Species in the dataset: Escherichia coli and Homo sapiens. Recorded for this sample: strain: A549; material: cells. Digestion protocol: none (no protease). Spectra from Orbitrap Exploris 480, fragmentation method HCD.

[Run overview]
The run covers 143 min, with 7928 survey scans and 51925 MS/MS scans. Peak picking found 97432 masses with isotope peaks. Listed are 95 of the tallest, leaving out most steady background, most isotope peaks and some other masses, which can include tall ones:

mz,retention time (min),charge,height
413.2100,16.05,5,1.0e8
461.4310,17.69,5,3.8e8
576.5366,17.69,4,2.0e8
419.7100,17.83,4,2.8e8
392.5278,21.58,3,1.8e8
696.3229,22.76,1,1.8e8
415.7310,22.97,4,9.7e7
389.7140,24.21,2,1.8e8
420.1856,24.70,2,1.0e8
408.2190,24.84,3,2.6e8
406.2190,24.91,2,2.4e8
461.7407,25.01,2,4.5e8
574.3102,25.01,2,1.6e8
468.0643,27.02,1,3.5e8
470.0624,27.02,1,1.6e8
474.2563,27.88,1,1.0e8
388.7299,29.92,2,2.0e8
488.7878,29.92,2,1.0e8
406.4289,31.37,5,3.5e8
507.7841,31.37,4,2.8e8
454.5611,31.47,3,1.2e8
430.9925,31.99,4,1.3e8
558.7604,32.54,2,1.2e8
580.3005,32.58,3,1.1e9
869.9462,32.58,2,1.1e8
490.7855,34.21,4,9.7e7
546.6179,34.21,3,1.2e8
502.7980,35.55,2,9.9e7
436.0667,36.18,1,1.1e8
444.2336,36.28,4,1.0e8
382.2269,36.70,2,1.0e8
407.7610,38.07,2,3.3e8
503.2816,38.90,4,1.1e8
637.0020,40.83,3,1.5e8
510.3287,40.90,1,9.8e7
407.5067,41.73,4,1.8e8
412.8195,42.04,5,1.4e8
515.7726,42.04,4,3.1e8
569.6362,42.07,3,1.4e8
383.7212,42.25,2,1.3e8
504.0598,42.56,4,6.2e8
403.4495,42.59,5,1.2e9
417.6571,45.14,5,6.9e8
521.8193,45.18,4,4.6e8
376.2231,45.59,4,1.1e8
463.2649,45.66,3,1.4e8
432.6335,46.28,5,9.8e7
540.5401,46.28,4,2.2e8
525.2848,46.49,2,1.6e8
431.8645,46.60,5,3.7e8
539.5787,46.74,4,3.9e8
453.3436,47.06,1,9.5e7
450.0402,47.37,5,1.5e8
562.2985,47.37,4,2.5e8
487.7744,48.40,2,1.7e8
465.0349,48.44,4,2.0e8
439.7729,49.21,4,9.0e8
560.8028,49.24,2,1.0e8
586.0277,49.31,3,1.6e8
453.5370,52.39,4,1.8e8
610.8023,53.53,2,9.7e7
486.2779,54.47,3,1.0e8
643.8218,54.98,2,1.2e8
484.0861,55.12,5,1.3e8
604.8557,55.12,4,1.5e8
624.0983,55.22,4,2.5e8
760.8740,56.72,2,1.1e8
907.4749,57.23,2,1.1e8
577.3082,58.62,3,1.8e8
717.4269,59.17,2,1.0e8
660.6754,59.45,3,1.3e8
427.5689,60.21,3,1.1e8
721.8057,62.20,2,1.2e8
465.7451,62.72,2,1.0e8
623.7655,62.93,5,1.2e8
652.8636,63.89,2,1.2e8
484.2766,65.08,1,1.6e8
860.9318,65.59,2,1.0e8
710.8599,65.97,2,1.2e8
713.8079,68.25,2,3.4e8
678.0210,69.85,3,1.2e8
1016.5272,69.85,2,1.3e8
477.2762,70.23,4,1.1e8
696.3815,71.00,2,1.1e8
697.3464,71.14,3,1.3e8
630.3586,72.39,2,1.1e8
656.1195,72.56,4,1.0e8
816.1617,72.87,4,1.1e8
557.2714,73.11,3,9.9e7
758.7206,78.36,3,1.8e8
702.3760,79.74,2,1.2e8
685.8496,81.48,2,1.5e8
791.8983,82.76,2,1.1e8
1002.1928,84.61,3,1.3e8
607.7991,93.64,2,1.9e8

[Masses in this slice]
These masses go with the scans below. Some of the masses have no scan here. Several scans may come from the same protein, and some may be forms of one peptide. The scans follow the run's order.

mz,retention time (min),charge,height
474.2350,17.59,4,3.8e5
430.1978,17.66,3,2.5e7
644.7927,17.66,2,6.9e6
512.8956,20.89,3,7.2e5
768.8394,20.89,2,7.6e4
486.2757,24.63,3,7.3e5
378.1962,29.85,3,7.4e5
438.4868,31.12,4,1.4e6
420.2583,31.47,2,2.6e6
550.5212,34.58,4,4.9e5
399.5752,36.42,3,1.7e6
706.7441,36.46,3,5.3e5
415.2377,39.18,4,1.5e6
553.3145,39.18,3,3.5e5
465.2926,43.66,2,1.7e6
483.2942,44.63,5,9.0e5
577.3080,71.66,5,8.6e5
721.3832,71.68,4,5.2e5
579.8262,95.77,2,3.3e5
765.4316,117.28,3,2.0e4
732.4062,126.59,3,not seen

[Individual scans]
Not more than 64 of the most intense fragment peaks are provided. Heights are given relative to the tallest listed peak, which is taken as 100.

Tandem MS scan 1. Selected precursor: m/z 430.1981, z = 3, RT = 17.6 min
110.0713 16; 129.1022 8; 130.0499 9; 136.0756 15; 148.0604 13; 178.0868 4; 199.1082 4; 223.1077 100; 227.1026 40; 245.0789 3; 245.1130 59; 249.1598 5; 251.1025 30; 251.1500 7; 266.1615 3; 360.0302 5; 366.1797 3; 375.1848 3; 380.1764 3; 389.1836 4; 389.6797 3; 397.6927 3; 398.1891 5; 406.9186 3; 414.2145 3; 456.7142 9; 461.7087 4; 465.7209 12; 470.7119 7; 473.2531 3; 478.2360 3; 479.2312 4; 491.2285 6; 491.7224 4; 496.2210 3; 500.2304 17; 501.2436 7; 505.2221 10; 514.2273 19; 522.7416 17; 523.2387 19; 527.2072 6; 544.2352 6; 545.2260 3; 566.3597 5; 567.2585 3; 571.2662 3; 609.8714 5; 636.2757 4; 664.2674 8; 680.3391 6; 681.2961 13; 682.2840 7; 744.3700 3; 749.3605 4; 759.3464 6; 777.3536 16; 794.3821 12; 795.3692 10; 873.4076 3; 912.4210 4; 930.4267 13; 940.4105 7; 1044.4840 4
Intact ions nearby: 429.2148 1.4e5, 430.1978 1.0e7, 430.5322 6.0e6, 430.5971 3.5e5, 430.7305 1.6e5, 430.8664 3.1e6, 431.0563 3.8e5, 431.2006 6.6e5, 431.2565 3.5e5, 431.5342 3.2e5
Proposed peptide: SYLHKDEGNPE, probability 0.99
Ions assigned: 110.07 (imm. H), 130.05 (y1-H2O), 136.08 (imm. Y), 148.06 (y1), 223.11 (a2), 227.10 (y2-H2O), 245.08 (internal DE), 245.11 (y2), 251.10 (b2), 251.15 (internal LH), 266.16 (internal HK), 414.21 (internal YLH), 456.71 (b8-H2O^2), 465.72 (b8^2), 473.25 (a4), 501.24 (b4), 514.23 (b9-NH3^2), 522.74 (b9^2), 523.24 (b9^2 M+1), 527.21 (y5-H2O), 545.23 (y5), 571.27 (b10^2), 744.37 (b6), 873.41 (b7), 912.42 (b8-H2O), 930.43 (b8), 1044.48 (b9)

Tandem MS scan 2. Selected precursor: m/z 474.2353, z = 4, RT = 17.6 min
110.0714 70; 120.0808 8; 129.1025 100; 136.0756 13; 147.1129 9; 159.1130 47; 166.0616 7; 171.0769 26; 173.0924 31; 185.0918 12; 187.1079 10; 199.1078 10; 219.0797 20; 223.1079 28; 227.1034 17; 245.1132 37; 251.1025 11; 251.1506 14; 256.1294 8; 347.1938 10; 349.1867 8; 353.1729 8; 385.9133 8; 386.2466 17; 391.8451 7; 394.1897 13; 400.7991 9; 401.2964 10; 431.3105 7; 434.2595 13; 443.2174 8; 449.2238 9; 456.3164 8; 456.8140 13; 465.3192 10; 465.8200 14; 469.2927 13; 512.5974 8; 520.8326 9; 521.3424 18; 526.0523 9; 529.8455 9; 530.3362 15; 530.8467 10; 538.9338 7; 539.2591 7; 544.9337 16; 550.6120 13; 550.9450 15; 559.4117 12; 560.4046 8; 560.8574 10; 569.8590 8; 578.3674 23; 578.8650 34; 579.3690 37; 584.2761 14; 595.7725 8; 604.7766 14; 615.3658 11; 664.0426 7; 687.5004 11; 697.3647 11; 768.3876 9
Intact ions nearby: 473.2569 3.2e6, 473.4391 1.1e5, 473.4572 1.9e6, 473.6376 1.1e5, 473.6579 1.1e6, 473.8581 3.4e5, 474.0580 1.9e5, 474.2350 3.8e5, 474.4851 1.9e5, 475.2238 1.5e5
Proposed peptide: RALQHSYLHKDEGNPE, probability 0.40; or another sequence or form, probability 0.60
Ions assigned: 110.07 (imm. H), 136.08 (imm. Y), 227.10 (y2-H2O), 245.11 (y2), 347.19 (b6^2), 469.29 (b4), 512.60 (b13^3), 550.61 (b14^3), 550.95 (b14^3 M+1), 768.39 (b13^2)

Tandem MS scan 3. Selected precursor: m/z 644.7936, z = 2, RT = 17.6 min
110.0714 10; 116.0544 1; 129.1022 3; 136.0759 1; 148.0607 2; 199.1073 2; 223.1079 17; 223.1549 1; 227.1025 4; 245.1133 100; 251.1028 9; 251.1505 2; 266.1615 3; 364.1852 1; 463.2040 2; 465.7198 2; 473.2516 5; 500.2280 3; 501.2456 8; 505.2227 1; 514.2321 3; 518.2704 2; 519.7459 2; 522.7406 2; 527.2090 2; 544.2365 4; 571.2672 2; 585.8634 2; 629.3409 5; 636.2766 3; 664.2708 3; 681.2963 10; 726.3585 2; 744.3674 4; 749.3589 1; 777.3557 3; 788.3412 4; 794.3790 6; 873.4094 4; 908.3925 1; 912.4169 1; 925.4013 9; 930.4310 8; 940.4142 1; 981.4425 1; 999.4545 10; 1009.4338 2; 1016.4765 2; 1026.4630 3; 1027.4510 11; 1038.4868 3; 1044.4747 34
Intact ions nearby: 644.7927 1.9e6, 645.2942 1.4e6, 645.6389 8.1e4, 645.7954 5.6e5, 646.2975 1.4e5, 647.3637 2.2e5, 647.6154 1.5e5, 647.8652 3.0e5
Same neutral mass as scan 1, at another charge and at about the same time. Recurring here: scan 1's b7, b8, b8^2, b9, b9^2, b10^2, y1 and y2.
Proposed peptide: SYLHKDEGNPE, probability 0.99
Ions assigned: 110.07 (imm. H), 136.08 (imm. Y), 148.06 (y1), 223.11 (a2), 223.15 (internal LH-CO), 227.10 (y2-H2O), 245.11 (y2), 251.10 (b2), 251.15 (internal LH), 266.16 (internal HK), 364.19 (b3), 463.20 (y8^2), 465.72 (b8^2), 473.25 (a4), 501.25 (b4), 514.23 (b9-NH3^2), 519.75 (y9^2), 522.74 (b9^2), 527.21 (y5-H2O), 571.27 (b10^2), 629.34 (b5), 636.28 (prec-NH3^2), 726.36 (b6-H2O), 744.37 (b6), 788.34 (y7), 873.41 (b7), 912.42 (b8-H2O), 925.40 (y8), 930.43 (b8), 1016.48 (a9), 1026.46 (b9-H2O), 1027.45 (b9-NH3), 1038.49 (y9), 1044.47 (b9)

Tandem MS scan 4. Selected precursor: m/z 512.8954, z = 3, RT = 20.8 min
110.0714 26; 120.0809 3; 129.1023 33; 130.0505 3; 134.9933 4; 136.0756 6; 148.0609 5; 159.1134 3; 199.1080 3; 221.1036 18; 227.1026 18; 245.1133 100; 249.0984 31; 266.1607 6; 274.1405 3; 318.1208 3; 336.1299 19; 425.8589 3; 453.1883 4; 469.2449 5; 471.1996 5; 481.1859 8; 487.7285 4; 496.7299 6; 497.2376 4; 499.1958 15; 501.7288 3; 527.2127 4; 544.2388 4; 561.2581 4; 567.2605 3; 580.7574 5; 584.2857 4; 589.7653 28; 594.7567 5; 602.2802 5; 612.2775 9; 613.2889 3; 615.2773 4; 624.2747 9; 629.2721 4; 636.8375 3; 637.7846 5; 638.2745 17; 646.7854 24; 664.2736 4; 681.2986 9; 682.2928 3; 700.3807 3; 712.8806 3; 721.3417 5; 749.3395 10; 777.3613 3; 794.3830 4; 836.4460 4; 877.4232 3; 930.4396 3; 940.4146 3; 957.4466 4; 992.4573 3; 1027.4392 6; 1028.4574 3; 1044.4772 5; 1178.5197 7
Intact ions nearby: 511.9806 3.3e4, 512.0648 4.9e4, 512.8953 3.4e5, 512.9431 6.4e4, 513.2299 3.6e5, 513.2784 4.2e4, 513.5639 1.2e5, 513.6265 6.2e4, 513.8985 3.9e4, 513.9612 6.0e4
Compared with scan 3, this peptide measures about 248.09 Da heavier. The peaks in common include scan 3's y1 and y2. Shifted by that mass: scan 3's b2 to 499.20 (b4 here), b3 to 612.28 (b5 here), b4 to 749.34 (b6 here), b5 to 877.42 (b7 here), b6 to 992.46 (b8 here).
Proposed peptide: [Gln->pyro-Glu]-QHSYLHKDEGNPE, probability 0.99
Ions assigned: 110.07 (imm. H), 130.05 (y1-H2O), 136.08 (imm. Y), 148.06 (y1), 221.10 (a2), 227.10 (y2-H2O), 245.11 (y2), 249.10 (b2), 266.16 (internal HK), 318.12 (b3-H2O), 336.13 (b3), 471.20 (a4), 481.19 (b4-H2O), 487.73 (b8-H2O^2), 496.73 (b8^2), 499.20 (b4), 527.21 (y5-H2O), 561.26 (b9^2), 580.76 (b10-H2O^2), 584.29 (a5), 589.77 (b10^2), 612.28 (b5), 637.78 (b11-H2O^2), 638.27 (b11-NH3^2), 646.79 (b11^2), 721.34 (a6), 749.34 (b6), 877.42 (b7), 992.46 (b8), 1178.52 (b10)

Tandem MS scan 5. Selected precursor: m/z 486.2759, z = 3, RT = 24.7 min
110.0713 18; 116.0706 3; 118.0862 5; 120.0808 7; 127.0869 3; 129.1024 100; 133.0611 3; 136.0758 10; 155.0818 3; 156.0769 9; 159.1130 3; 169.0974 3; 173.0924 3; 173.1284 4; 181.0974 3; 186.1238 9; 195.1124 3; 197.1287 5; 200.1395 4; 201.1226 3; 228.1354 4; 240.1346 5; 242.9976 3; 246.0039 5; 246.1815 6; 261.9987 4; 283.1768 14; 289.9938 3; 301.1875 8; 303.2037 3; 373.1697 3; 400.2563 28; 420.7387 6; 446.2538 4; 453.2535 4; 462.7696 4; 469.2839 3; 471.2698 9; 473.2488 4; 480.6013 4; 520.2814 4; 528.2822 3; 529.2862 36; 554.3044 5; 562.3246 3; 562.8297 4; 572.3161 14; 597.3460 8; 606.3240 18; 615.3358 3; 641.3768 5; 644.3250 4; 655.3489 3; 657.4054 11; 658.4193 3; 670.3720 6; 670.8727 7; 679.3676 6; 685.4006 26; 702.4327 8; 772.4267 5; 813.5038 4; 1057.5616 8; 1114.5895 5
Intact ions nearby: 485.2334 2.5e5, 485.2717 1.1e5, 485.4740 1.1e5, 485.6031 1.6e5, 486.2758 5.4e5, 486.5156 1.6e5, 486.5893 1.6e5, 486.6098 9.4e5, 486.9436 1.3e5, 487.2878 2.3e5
Proposed peptide: NRTVTLKEDPGKV, probability 0.99
Ions assigned: 118.09 (y1), 246.18 (y2), 283.18 (internal PGK), 303.20 (y3), 373.17 (internal KED), 400.26 (y4), 453.25 (b4-H2O), 462.77 (b8-H2O^2), 471.27 (b4), 480.60 (prec-NH3^3), 520.28 (b9-H2O^2), 529.29 (b9^2), 554.30 (b5-H2O), 572.32 (b5), 606.32 (b11^2), 644.33 (y6), 657.41 (a6), 670.37 (b12^2), 670.87 (b12^2 M+1), 685.40 (b6), 772.43 (y7), 813.50 (b7), 1057.56 (b9)

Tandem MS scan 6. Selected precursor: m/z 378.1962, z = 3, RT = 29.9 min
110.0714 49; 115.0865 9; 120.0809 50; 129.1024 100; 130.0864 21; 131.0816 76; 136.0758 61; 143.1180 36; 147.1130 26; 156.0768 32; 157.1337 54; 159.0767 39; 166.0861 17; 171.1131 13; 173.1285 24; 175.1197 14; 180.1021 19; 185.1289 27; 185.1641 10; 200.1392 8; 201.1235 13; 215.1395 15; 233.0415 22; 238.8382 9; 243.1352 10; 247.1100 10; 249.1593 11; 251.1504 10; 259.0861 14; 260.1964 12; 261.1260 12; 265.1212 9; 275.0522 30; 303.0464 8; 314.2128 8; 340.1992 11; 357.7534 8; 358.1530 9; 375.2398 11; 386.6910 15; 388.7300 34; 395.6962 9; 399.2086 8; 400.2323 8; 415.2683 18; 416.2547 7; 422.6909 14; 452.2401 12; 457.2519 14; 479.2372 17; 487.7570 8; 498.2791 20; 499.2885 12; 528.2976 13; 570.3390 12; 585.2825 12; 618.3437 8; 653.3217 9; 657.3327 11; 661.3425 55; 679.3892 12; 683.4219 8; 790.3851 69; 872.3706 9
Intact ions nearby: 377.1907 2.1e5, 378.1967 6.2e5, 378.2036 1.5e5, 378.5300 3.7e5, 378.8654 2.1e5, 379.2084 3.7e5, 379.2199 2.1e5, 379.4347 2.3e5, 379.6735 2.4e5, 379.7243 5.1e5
Proposed peptide: SAALEYVRSH, probability 0.99
Ions assigned: 110.07 (imm. H), 131.08 (a2), 136.08 (imm. Y), 156.08 (y1), 159.08 (b2), 386.69 (y6-H2O^2), 395.70 (y6^2), 399.21 (y3), 452.24 (y7^2), 487.76 (y8^2), 498.28 (y4), 661.34 (y5), 790.39 (y6)

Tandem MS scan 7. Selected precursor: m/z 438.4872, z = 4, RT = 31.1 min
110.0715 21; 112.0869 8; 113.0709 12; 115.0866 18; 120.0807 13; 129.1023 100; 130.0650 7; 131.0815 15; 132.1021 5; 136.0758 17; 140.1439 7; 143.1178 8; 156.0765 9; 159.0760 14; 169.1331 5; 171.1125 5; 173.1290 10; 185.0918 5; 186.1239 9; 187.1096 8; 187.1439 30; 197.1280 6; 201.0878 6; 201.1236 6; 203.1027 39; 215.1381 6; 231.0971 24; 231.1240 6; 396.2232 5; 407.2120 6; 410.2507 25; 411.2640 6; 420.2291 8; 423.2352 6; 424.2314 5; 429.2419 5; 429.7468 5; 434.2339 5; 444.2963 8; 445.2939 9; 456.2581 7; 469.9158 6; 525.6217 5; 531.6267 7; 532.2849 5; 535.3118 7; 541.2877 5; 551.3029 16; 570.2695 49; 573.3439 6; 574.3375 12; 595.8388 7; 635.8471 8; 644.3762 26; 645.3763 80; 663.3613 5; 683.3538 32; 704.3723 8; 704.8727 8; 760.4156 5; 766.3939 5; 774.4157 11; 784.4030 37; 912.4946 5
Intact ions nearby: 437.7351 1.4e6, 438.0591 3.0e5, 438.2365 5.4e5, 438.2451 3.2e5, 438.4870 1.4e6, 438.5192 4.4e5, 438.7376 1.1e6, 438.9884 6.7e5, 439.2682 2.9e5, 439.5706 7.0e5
Proposed peptide: GTGKHGTSLKTLYRTM, probability 0.99
Ions assigned: 110.07 (imm. H), 112.09 (imm. R-NH3), 131.08 (a2), 136.08 (imm. Y), 159.08 (b2), 407.21 (y3), 424.23 (y11^3), 434.23 (prec-NH3^4), 469.92 (y12^3), 531.63 (y14^3), 570.27 (y4), 635.85 (y11^2), 683.35 (y5), 704.37 (y12^2), 704.87 (y12^2 M+1), 766.39 (y6-H2O), 784.40 (y6), 912.49 (y7)

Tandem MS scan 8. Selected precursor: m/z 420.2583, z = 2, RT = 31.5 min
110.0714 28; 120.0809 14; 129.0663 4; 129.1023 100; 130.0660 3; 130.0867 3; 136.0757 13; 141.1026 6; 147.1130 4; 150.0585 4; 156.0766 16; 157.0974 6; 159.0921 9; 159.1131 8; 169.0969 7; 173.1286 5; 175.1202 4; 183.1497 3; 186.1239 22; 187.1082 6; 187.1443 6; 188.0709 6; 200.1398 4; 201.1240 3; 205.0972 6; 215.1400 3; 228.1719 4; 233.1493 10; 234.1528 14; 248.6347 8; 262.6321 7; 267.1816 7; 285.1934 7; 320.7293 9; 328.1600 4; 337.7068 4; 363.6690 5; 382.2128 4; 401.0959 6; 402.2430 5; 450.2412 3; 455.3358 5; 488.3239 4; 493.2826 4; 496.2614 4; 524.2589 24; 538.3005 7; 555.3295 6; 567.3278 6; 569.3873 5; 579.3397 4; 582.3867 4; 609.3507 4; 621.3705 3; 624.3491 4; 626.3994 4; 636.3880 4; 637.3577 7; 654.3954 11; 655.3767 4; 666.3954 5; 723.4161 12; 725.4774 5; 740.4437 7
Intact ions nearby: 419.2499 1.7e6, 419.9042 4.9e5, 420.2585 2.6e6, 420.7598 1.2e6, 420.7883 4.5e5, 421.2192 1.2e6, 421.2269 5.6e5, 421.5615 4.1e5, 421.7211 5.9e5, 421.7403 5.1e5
Proposed peptide: GKVTAVHK, probability 0.20; or KGVPSVPR, probability 0.15; or KGVVPSPR, probability 0.05; or another sequence or form, probability 0.60
Another sequence also explains some of the peaks.
Ions assigned (top candidate): 110.07 (imm. H), 129.10 (y1-H2O), 130.09 (y1-NH3), 147.11 (y1), 169.10 (b2-NH3), 186.12 (b2), 267.18 (b3-H2O), 285.19 (b3), 538.30 (y5-NH3), 555.33 (y5), 636.39 (y6-H2O), 654.40 (y6)

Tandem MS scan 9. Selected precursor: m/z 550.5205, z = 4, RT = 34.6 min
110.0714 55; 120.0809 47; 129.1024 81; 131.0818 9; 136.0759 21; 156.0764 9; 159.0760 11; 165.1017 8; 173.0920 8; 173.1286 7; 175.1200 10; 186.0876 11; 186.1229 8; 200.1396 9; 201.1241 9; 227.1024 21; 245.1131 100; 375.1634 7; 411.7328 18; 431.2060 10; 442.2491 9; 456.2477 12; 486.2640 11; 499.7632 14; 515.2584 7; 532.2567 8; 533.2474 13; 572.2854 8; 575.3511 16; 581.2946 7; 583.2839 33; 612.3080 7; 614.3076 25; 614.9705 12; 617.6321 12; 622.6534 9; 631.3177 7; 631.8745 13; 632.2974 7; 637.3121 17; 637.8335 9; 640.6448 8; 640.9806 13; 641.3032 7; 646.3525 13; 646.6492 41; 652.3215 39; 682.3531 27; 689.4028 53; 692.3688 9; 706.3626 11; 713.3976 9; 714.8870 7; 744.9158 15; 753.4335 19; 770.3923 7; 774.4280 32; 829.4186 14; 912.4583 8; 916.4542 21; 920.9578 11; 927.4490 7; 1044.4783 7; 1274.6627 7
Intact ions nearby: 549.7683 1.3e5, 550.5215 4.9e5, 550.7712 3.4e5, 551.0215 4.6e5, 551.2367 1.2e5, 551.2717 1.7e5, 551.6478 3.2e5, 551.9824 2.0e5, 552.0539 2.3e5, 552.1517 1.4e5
Compared with scan 3, this peptide measures about 910.48 Da heavier. Shared peaks include that scan's y2. Shifted by that mass, divided by the ion's charge: scan 3's b3 to 1274.66 (b11 here), b8^2 to 920.96 (b16^2 here).
Proposed peptide: SAFRALQHSYLHKDEGNPE, probability 0.99
Ions assigned: 110.07 (imm. H), 120.08 (imm. F), 131.08 (a2), 136.08 (imm. Y), 159.08 (b2), 227.10 (y2-H2O), 245.11 (y2), 456.25 (b8^2), 499.76 (b9^2), 572.29 (b10-H2O^2), 581.29 (b10^2), 614.31 (b16^3), 637.83 (b11^2), 652.32 (b17^3), 706.36 (b12^2), 774.43 (b7), 920.96 (b16^2), 1274.66 (b11)

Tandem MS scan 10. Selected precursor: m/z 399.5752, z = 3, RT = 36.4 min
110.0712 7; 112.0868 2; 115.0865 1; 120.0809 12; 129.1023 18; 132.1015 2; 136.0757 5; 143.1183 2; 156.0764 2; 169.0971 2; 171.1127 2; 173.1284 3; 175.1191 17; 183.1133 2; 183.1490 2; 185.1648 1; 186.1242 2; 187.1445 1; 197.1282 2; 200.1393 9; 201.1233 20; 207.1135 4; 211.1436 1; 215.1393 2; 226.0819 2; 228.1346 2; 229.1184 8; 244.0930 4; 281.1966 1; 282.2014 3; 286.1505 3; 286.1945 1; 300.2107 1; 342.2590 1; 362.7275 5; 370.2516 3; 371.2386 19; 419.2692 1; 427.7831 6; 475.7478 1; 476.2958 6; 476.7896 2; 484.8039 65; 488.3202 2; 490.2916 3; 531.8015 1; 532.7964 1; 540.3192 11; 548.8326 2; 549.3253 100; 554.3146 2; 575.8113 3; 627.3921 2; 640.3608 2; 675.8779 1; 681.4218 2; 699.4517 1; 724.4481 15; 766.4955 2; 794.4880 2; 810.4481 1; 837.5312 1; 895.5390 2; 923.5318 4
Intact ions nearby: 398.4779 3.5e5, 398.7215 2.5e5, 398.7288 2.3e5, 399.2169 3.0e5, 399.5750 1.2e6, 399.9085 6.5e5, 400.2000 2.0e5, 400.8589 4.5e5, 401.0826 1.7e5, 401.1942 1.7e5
Proposed peptide: VENLPRTVIR, probability 0.99
Ions assigned: 112.09 (imm. R-NH3), 175.12 (y1), 183.15 (internal LP-CO), 200.14 (internal NL-CO), 201.12 (a2), 211.14 (internal LP), 226.08 (internal EN-H2O), 228.13 (internal NL), 229.12 (b2), 244.09 (internal EN), 362.73 (y6-NH3^2), 371.24 (y6^2), 419.27 (y7-NH3^2), 427.78 (y7^2), 476.30 (y8-NH3^2), 484.80 (y8^2), 488.32 (y4), 540.32 (y9-H2O^2), 549.33 (y9^2), 627.39 (y5-NH3), 724.45 (y6-NH3), 810.45 (b7), 837.53 (y7-NH3)

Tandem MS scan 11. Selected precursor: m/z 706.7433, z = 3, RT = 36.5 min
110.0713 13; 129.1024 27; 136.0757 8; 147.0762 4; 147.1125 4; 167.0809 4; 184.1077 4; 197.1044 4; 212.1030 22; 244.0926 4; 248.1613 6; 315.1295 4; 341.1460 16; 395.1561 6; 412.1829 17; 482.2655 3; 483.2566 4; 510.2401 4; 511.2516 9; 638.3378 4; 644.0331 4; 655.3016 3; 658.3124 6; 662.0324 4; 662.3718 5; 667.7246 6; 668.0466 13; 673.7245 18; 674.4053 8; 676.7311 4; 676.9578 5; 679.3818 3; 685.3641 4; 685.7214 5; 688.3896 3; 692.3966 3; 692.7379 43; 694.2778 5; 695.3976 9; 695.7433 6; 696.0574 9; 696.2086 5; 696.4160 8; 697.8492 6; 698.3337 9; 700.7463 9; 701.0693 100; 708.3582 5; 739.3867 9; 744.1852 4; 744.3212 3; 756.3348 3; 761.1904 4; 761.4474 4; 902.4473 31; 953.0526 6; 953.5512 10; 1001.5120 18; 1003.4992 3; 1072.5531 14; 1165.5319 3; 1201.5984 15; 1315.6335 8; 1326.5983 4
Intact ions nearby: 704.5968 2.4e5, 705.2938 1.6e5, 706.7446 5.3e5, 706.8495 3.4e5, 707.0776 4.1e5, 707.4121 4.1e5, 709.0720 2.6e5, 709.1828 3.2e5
Proposed peptide: none found

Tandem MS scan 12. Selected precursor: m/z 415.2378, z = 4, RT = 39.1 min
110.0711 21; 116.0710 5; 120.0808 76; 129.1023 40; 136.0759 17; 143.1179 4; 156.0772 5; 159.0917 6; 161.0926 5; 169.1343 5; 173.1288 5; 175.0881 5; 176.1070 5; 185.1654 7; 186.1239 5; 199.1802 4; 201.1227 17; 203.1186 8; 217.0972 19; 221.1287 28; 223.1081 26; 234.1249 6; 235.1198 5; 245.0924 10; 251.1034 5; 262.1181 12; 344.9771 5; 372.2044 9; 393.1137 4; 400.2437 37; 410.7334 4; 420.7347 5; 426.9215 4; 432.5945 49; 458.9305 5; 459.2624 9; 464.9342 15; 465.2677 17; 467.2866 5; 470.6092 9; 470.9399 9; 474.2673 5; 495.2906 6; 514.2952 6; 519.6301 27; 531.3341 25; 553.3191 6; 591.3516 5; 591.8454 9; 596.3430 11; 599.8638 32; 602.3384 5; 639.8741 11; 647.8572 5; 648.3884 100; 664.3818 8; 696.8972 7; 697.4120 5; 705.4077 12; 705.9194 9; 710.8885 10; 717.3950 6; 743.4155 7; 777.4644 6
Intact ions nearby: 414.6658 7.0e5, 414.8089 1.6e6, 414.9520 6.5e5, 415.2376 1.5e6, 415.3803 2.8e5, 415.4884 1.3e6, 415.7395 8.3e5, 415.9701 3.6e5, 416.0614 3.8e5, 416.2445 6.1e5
Proposed peptide: TFNPHKRISAFRAL, probability 0.99
Ions assigned: 110.07 (imm. H), 120.08 (imm. F), 173.13 (internal IS-CO), 201.12 (internal IS), 221.13 (a2), 234.12 (internal FN-CO), 235.12 (internal PH), 262.12 (internal FN), 400.24 (y10^3), 410.73 (prec-H2O^4), 432.59 (y11^3), 467.29 (y8^2), 470.61 (y12^3), 470.94 (y12^3 M+1), 519.63 (y13^3), 531.33 (y9^2), 591.35 (y10-NH3^2), 599.86 (y10^2), 639.87 (y11-NH3^2), 648.39 (y11^2), 664.38 (y6), 696.90 (y12-NH3^2), 705.41 (y12^2), 777.46 (y7)

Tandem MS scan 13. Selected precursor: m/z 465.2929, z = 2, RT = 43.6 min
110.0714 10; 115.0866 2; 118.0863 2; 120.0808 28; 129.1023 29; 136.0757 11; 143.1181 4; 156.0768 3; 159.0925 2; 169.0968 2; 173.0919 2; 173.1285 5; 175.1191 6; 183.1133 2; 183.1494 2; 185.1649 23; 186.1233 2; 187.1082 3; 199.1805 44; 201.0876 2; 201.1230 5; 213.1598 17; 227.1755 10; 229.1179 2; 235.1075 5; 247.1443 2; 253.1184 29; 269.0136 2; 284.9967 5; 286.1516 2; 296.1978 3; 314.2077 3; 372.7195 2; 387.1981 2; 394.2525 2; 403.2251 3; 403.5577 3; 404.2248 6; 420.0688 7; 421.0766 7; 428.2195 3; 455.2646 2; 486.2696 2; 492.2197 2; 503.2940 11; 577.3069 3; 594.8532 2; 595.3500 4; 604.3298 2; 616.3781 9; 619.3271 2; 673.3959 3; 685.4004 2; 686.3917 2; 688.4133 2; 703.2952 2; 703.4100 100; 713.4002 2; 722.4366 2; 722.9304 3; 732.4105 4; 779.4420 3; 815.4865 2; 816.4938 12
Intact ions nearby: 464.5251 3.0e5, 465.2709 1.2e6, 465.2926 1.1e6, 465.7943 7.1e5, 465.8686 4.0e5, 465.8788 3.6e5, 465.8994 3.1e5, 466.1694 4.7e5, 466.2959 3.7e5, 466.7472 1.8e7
Proposed peptide: IISLVTQR, probability 0.98
Ions assigned: 173.13 (internal IS-CO), 175.12 (y1), 183.11 (internal IS-H2O), 185.16 (internal LV-CO), 199.18 (a2), 201.12 (internal IS), 213.16 (internal LV), 227.18 (b2), 286.15 (y2-NH3), 296.20 (b3-H2O), 314.21 (b3), 387.20 (y3-NH3), 404.22 (y3), 486.27 (y4-NH3), 503.29 (y4), 616.38 (y5), 685.40 (y6-H2O), 703.41 (y6), 816.49 (y7)

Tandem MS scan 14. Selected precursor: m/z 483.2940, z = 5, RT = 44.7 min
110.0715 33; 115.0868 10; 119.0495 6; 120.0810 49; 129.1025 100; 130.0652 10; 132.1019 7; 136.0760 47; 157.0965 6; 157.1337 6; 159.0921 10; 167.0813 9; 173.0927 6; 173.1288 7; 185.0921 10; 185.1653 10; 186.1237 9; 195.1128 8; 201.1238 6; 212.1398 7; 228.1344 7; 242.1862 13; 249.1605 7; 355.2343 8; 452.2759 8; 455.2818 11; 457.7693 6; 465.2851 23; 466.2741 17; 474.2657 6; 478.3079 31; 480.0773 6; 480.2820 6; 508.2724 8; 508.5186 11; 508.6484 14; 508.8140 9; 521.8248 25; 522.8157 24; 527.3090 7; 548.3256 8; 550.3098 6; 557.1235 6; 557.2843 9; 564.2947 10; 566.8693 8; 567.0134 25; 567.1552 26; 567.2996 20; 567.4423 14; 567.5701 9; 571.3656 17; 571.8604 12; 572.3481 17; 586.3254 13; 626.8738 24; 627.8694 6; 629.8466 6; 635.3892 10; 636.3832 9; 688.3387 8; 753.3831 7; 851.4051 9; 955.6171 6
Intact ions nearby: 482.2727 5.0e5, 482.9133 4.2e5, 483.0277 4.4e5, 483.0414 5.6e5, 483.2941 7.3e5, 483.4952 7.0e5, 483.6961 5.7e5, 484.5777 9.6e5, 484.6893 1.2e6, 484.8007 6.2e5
Proposed peptide: KYGKLGQGVLVQVSPSLVKRQK, probability 0.90
Ions assigned: 129.10 (y1-H2O), 136.08 (imm. Y), 466.27 (b9^2), 478.31 (y8^2), 521.82 (y9^2), 522.82 (b10^2), 571.37 (y10^2), 572.35 (b11^2), 626.87 (y11-NH3^2), 627.87 (b12-NH3^2), 635.39 (y11^2), 636.38 (b12^2), 955.62 (y8)

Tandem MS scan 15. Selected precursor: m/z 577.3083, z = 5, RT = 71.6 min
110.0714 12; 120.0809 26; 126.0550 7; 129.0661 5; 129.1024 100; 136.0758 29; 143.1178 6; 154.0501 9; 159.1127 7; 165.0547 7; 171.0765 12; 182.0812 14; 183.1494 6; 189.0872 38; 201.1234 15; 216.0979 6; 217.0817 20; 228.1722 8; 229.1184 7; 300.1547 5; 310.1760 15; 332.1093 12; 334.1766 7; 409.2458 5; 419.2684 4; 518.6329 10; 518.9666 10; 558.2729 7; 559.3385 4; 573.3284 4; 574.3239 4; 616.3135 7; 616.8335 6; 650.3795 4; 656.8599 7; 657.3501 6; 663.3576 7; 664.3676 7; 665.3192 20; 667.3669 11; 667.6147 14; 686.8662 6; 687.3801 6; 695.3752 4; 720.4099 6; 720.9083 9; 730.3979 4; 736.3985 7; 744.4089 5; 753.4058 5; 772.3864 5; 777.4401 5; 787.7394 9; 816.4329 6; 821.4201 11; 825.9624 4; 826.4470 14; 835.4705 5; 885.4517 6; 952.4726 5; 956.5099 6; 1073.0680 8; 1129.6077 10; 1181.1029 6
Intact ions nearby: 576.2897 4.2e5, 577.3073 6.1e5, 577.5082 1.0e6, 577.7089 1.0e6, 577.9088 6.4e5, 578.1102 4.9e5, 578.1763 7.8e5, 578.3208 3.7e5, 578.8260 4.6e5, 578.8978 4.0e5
Proposed peptide: SEDLLKEHYVDLKDRPFFAGLVKY, probability 0.99
Ions assigned: 110.07 (imm. H), 120.08 (imm. F), 129.07 (internal AG), 136.08 (imm. Y), 182.08 (y1), 189.09 (a2), 201.12 (internal DL-CO), 217.08 (b2), 228.17 (internal VK), 229.12 (internal DL), 310.18 (y2), 332.11 (b3), 409.25 (y3), 518.63 (y13^3), 518.97 (y13^3 M+1), 558.27 (b5), 650.38 (y6), 656.86 (y11^2), 665.32 (b11^2), 720.91 (y12^2), 777.44 (y13^2), 787.74 (b20^3), 825.96 (y14-H2O^2), 826.45 (y14-NH3^2), 952.47 (b8), 1181.10 (b20^2)

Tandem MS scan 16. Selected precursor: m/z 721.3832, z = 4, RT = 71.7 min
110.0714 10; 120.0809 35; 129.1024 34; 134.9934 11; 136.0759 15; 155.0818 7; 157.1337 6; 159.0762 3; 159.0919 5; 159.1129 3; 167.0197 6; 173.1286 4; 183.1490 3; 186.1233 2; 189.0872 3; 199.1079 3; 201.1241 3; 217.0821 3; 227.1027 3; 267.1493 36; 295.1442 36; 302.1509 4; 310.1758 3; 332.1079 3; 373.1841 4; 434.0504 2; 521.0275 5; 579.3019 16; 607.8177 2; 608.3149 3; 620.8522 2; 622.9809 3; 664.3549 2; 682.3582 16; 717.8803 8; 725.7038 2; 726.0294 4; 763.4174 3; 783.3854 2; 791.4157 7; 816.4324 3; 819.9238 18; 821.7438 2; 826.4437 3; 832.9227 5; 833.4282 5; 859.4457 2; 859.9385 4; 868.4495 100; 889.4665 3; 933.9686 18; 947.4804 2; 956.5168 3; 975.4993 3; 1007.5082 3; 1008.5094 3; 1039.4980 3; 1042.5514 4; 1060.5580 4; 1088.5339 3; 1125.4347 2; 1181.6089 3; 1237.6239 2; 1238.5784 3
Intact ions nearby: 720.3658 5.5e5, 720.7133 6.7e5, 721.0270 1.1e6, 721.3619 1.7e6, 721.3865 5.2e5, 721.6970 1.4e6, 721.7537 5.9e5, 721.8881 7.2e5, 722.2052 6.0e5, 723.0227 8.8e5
The same neutral mass as scan 15, in a different charge state and at about the same time. The peaks in common include scan 15's b2, b3 and y2.
Proposed peptide: SEDLLKEHYVDLKDRPFFAGLVKY, probability 0.60; or another sequence or form, probability 0.40
Ions assigned: 110.07 (imm. H), 120.08 (imm. F), 136.08 (imm. Y), 189.09 (a2), 217.08 (b2), 310.18 (y2), 332.11 (b3), 607.82 (b10^2), 608.31 (b10^2 M+1), 826.44 (y14-NH3^2), 889.47 (y22^3), 1237.62 (b21^2)

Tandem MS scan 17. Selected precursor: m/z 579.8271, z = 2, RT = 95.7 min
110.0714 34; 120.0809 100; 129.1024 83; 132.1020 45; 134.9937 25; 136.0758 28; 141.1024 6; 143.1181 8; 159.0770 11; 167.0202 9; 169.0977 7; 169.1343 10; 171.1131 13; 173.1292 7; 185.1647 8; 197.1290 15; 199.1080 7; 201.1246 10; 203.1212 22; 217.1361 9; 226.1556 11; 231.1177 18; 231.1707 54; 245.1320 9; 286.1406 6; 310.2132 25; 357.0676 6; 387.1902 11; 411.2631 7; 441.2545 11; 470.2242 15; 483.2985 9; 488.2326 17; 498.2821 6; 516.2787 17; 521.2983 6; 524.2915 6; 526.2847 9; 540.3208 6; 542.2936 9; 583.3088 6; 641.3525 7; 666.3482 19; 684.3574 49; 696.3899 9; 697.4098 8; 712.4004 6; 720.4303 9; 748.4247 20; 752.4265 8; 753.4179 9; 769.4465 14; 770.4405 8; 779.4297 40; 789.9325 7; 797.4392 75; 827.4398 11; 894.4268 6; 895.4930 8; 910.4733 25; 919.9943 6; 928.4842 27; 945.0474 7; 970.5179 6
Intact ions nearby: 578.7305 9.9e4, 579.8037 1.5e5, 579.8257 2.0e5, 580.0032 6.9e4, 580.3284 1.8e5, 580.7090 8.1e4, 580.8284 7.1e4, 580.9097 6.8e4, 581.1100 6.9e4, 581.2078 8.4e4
Proposed peptide: TGLDTPVLMVI, probability 0.98
Ions assigned: 132.10 (y1), 159.08 (b2), 231.17 (y2), 286.14 (internal GLD), 310.21 (internal PVL), 387.19 (b4), 411.26 (internal TPVL), 441.25 (internal PVLM), 470.22 (b5-H2O), 488.23 (b5), 540.32 (internal PVLMV), 666.35 (b7-H2O), 684.36 (b7), 769.45 (a8), 779.43 (b8-H2O), 797.44 (b8), 910.47 (b9-H2O), 928.48 (b9)

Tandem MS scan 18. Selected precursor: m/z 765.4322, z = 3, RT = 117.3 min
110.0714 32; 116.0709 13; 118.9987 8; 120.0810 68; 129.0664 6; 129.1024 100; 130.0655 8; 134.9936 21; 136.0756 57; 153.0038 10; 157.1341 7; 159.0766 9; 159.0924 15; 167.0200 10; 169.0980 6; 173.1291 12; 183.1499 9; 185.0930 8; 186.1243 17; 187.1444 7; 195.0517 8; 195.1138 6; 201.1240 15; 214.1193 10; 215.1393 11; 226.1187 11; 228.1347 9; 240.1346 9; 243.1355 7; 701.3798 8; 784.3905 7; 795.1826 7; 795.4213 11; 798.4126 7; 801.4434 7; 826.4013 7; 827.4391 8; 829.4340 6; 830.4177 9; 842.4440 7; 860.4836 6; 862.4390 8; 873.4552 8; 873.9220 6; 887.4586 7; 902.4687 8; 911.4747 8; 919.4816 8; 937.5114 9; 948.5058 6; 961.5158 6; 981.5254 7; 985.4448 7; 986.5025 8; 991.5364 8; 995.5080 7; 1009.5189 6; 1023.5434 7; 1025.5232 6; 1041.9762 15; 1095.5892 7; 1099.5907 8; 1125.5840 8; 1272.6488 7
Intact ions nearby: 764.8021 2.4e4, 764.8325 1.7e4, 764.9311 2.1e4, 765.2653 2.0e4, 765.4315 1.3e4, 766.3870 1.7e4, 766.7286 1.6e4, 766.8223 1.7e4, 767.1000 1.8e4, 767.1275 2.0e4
Proposed peptide: none found

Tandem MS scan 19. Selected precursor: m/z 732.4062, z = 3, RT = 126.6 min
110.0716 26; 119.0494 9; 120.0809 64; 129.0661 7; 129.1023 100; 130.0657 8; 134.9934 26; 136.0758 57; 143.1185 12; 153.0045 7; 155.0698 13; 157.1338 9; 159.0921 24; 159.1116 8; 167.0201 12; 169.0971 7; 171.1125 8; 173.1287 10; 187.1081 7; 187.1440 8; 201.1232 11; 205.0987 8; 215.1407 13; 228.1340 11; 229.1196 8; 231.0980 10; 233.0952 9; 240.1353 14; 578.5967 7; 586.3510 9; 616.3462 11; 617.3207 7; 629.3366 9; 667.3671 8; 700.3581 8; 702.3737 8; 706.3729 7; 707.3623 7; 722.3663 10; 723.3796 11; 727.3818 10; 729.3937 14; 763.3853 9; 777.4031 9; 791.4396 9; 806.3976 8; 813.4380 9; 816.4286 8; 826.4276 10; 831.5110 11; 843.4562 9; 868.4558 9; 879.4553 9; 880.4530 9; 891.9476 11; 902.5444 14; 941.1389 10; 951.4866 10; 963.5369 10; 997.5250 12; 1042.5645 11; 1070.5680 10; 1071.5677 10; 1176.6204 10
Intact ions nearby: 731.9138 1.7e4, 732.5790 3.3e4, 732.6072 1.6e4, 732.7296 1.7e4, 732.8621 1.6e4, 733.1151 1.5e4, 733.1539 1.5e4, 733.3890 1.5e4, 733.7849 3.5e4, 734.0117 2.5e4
Proposed peptide: unassigned

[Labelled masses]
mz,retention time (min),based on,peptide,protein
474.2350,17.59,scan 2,RALQHSYLHKDEGNPE (only a guess),"CDK4, if the peptide is right"
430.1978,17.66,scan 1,SYLHKDEGNPE,CDK4
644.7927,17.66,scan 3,SYLHKDEGNPE,CDK4
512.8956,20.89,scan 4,[Gln->pyro-Glu]-QHSYLHKDEGNPE,CDK4
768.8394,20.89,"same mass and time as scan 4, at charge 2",[Gln->pyro-Glu]-QHSYLHKDEGNPE,CDK4
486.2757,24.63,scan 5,NRTVTLKEDPGKV,QARS1
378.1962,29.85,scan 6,SAALEYVRSH,QARS1
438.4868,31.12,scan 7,GTGKHGTSLKTLYRTM,OXR1
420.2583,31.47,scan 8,GKVTAVHK (only a guess),-
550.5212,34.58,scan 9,SAFRALQHSYLHKDEGNPE,CDK4
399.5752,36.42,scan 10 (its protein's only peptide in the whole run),VENLPRTVIR,RNF181 (rests on one peptide)
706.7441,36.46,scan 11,unlabelled,-
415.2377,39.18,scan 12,TFNPHKRISAFRAL,CDK4
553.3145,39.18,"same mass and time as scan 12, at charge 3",TFNPHKRISAFRAL,CDK4
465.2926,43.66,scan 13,IISLVTQR,EXOSC2
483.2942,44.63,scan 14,KYGKLGQGVLVQVSPSLVKRQK,EXOSC2
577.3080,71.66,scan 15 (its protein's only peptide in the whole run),SEDLLKEHYVDLKDRPFFAGLVKY,NME1 (rests on one peptide)
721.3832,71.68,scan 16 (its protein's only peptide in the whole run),SEDLLKEHYVDLKDRPFFAGLVKY (uncertain),"NME1, if the peptide is right (rests on one peptide)"
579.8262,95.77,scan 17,TGLDTPVLMVI,OXR1
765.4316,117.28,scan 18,unlabelled,-
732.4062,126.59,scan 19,unlabelled,-

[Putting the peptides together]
- Scans 1, 3, 4, 9 and 12: 4 peptides of Cyclin-dependent kinase 4 (CDK4, P11802). These scans cover residues 277-303 of its 303 residues. Scan 2 may belong here too.
- Scans 5 and 6: 2 peptides of Glutamine--tRNA ligase (QARS1, P47897). These scans cover residues 88-97 and 763-775 of its 775 residues.
- Scans 7 and 17: 2 peptides of Oxidation resistance protein 1 (OXR1, Q8N573). These scans cover residues 741-767 of its 874 residues.
- Scans 13 and 14: 2 peptides of Exosome complex component RRP4 (EXOSC2, Q13868). These scans cover residues 162-183 and 241-248 of its 293 residues.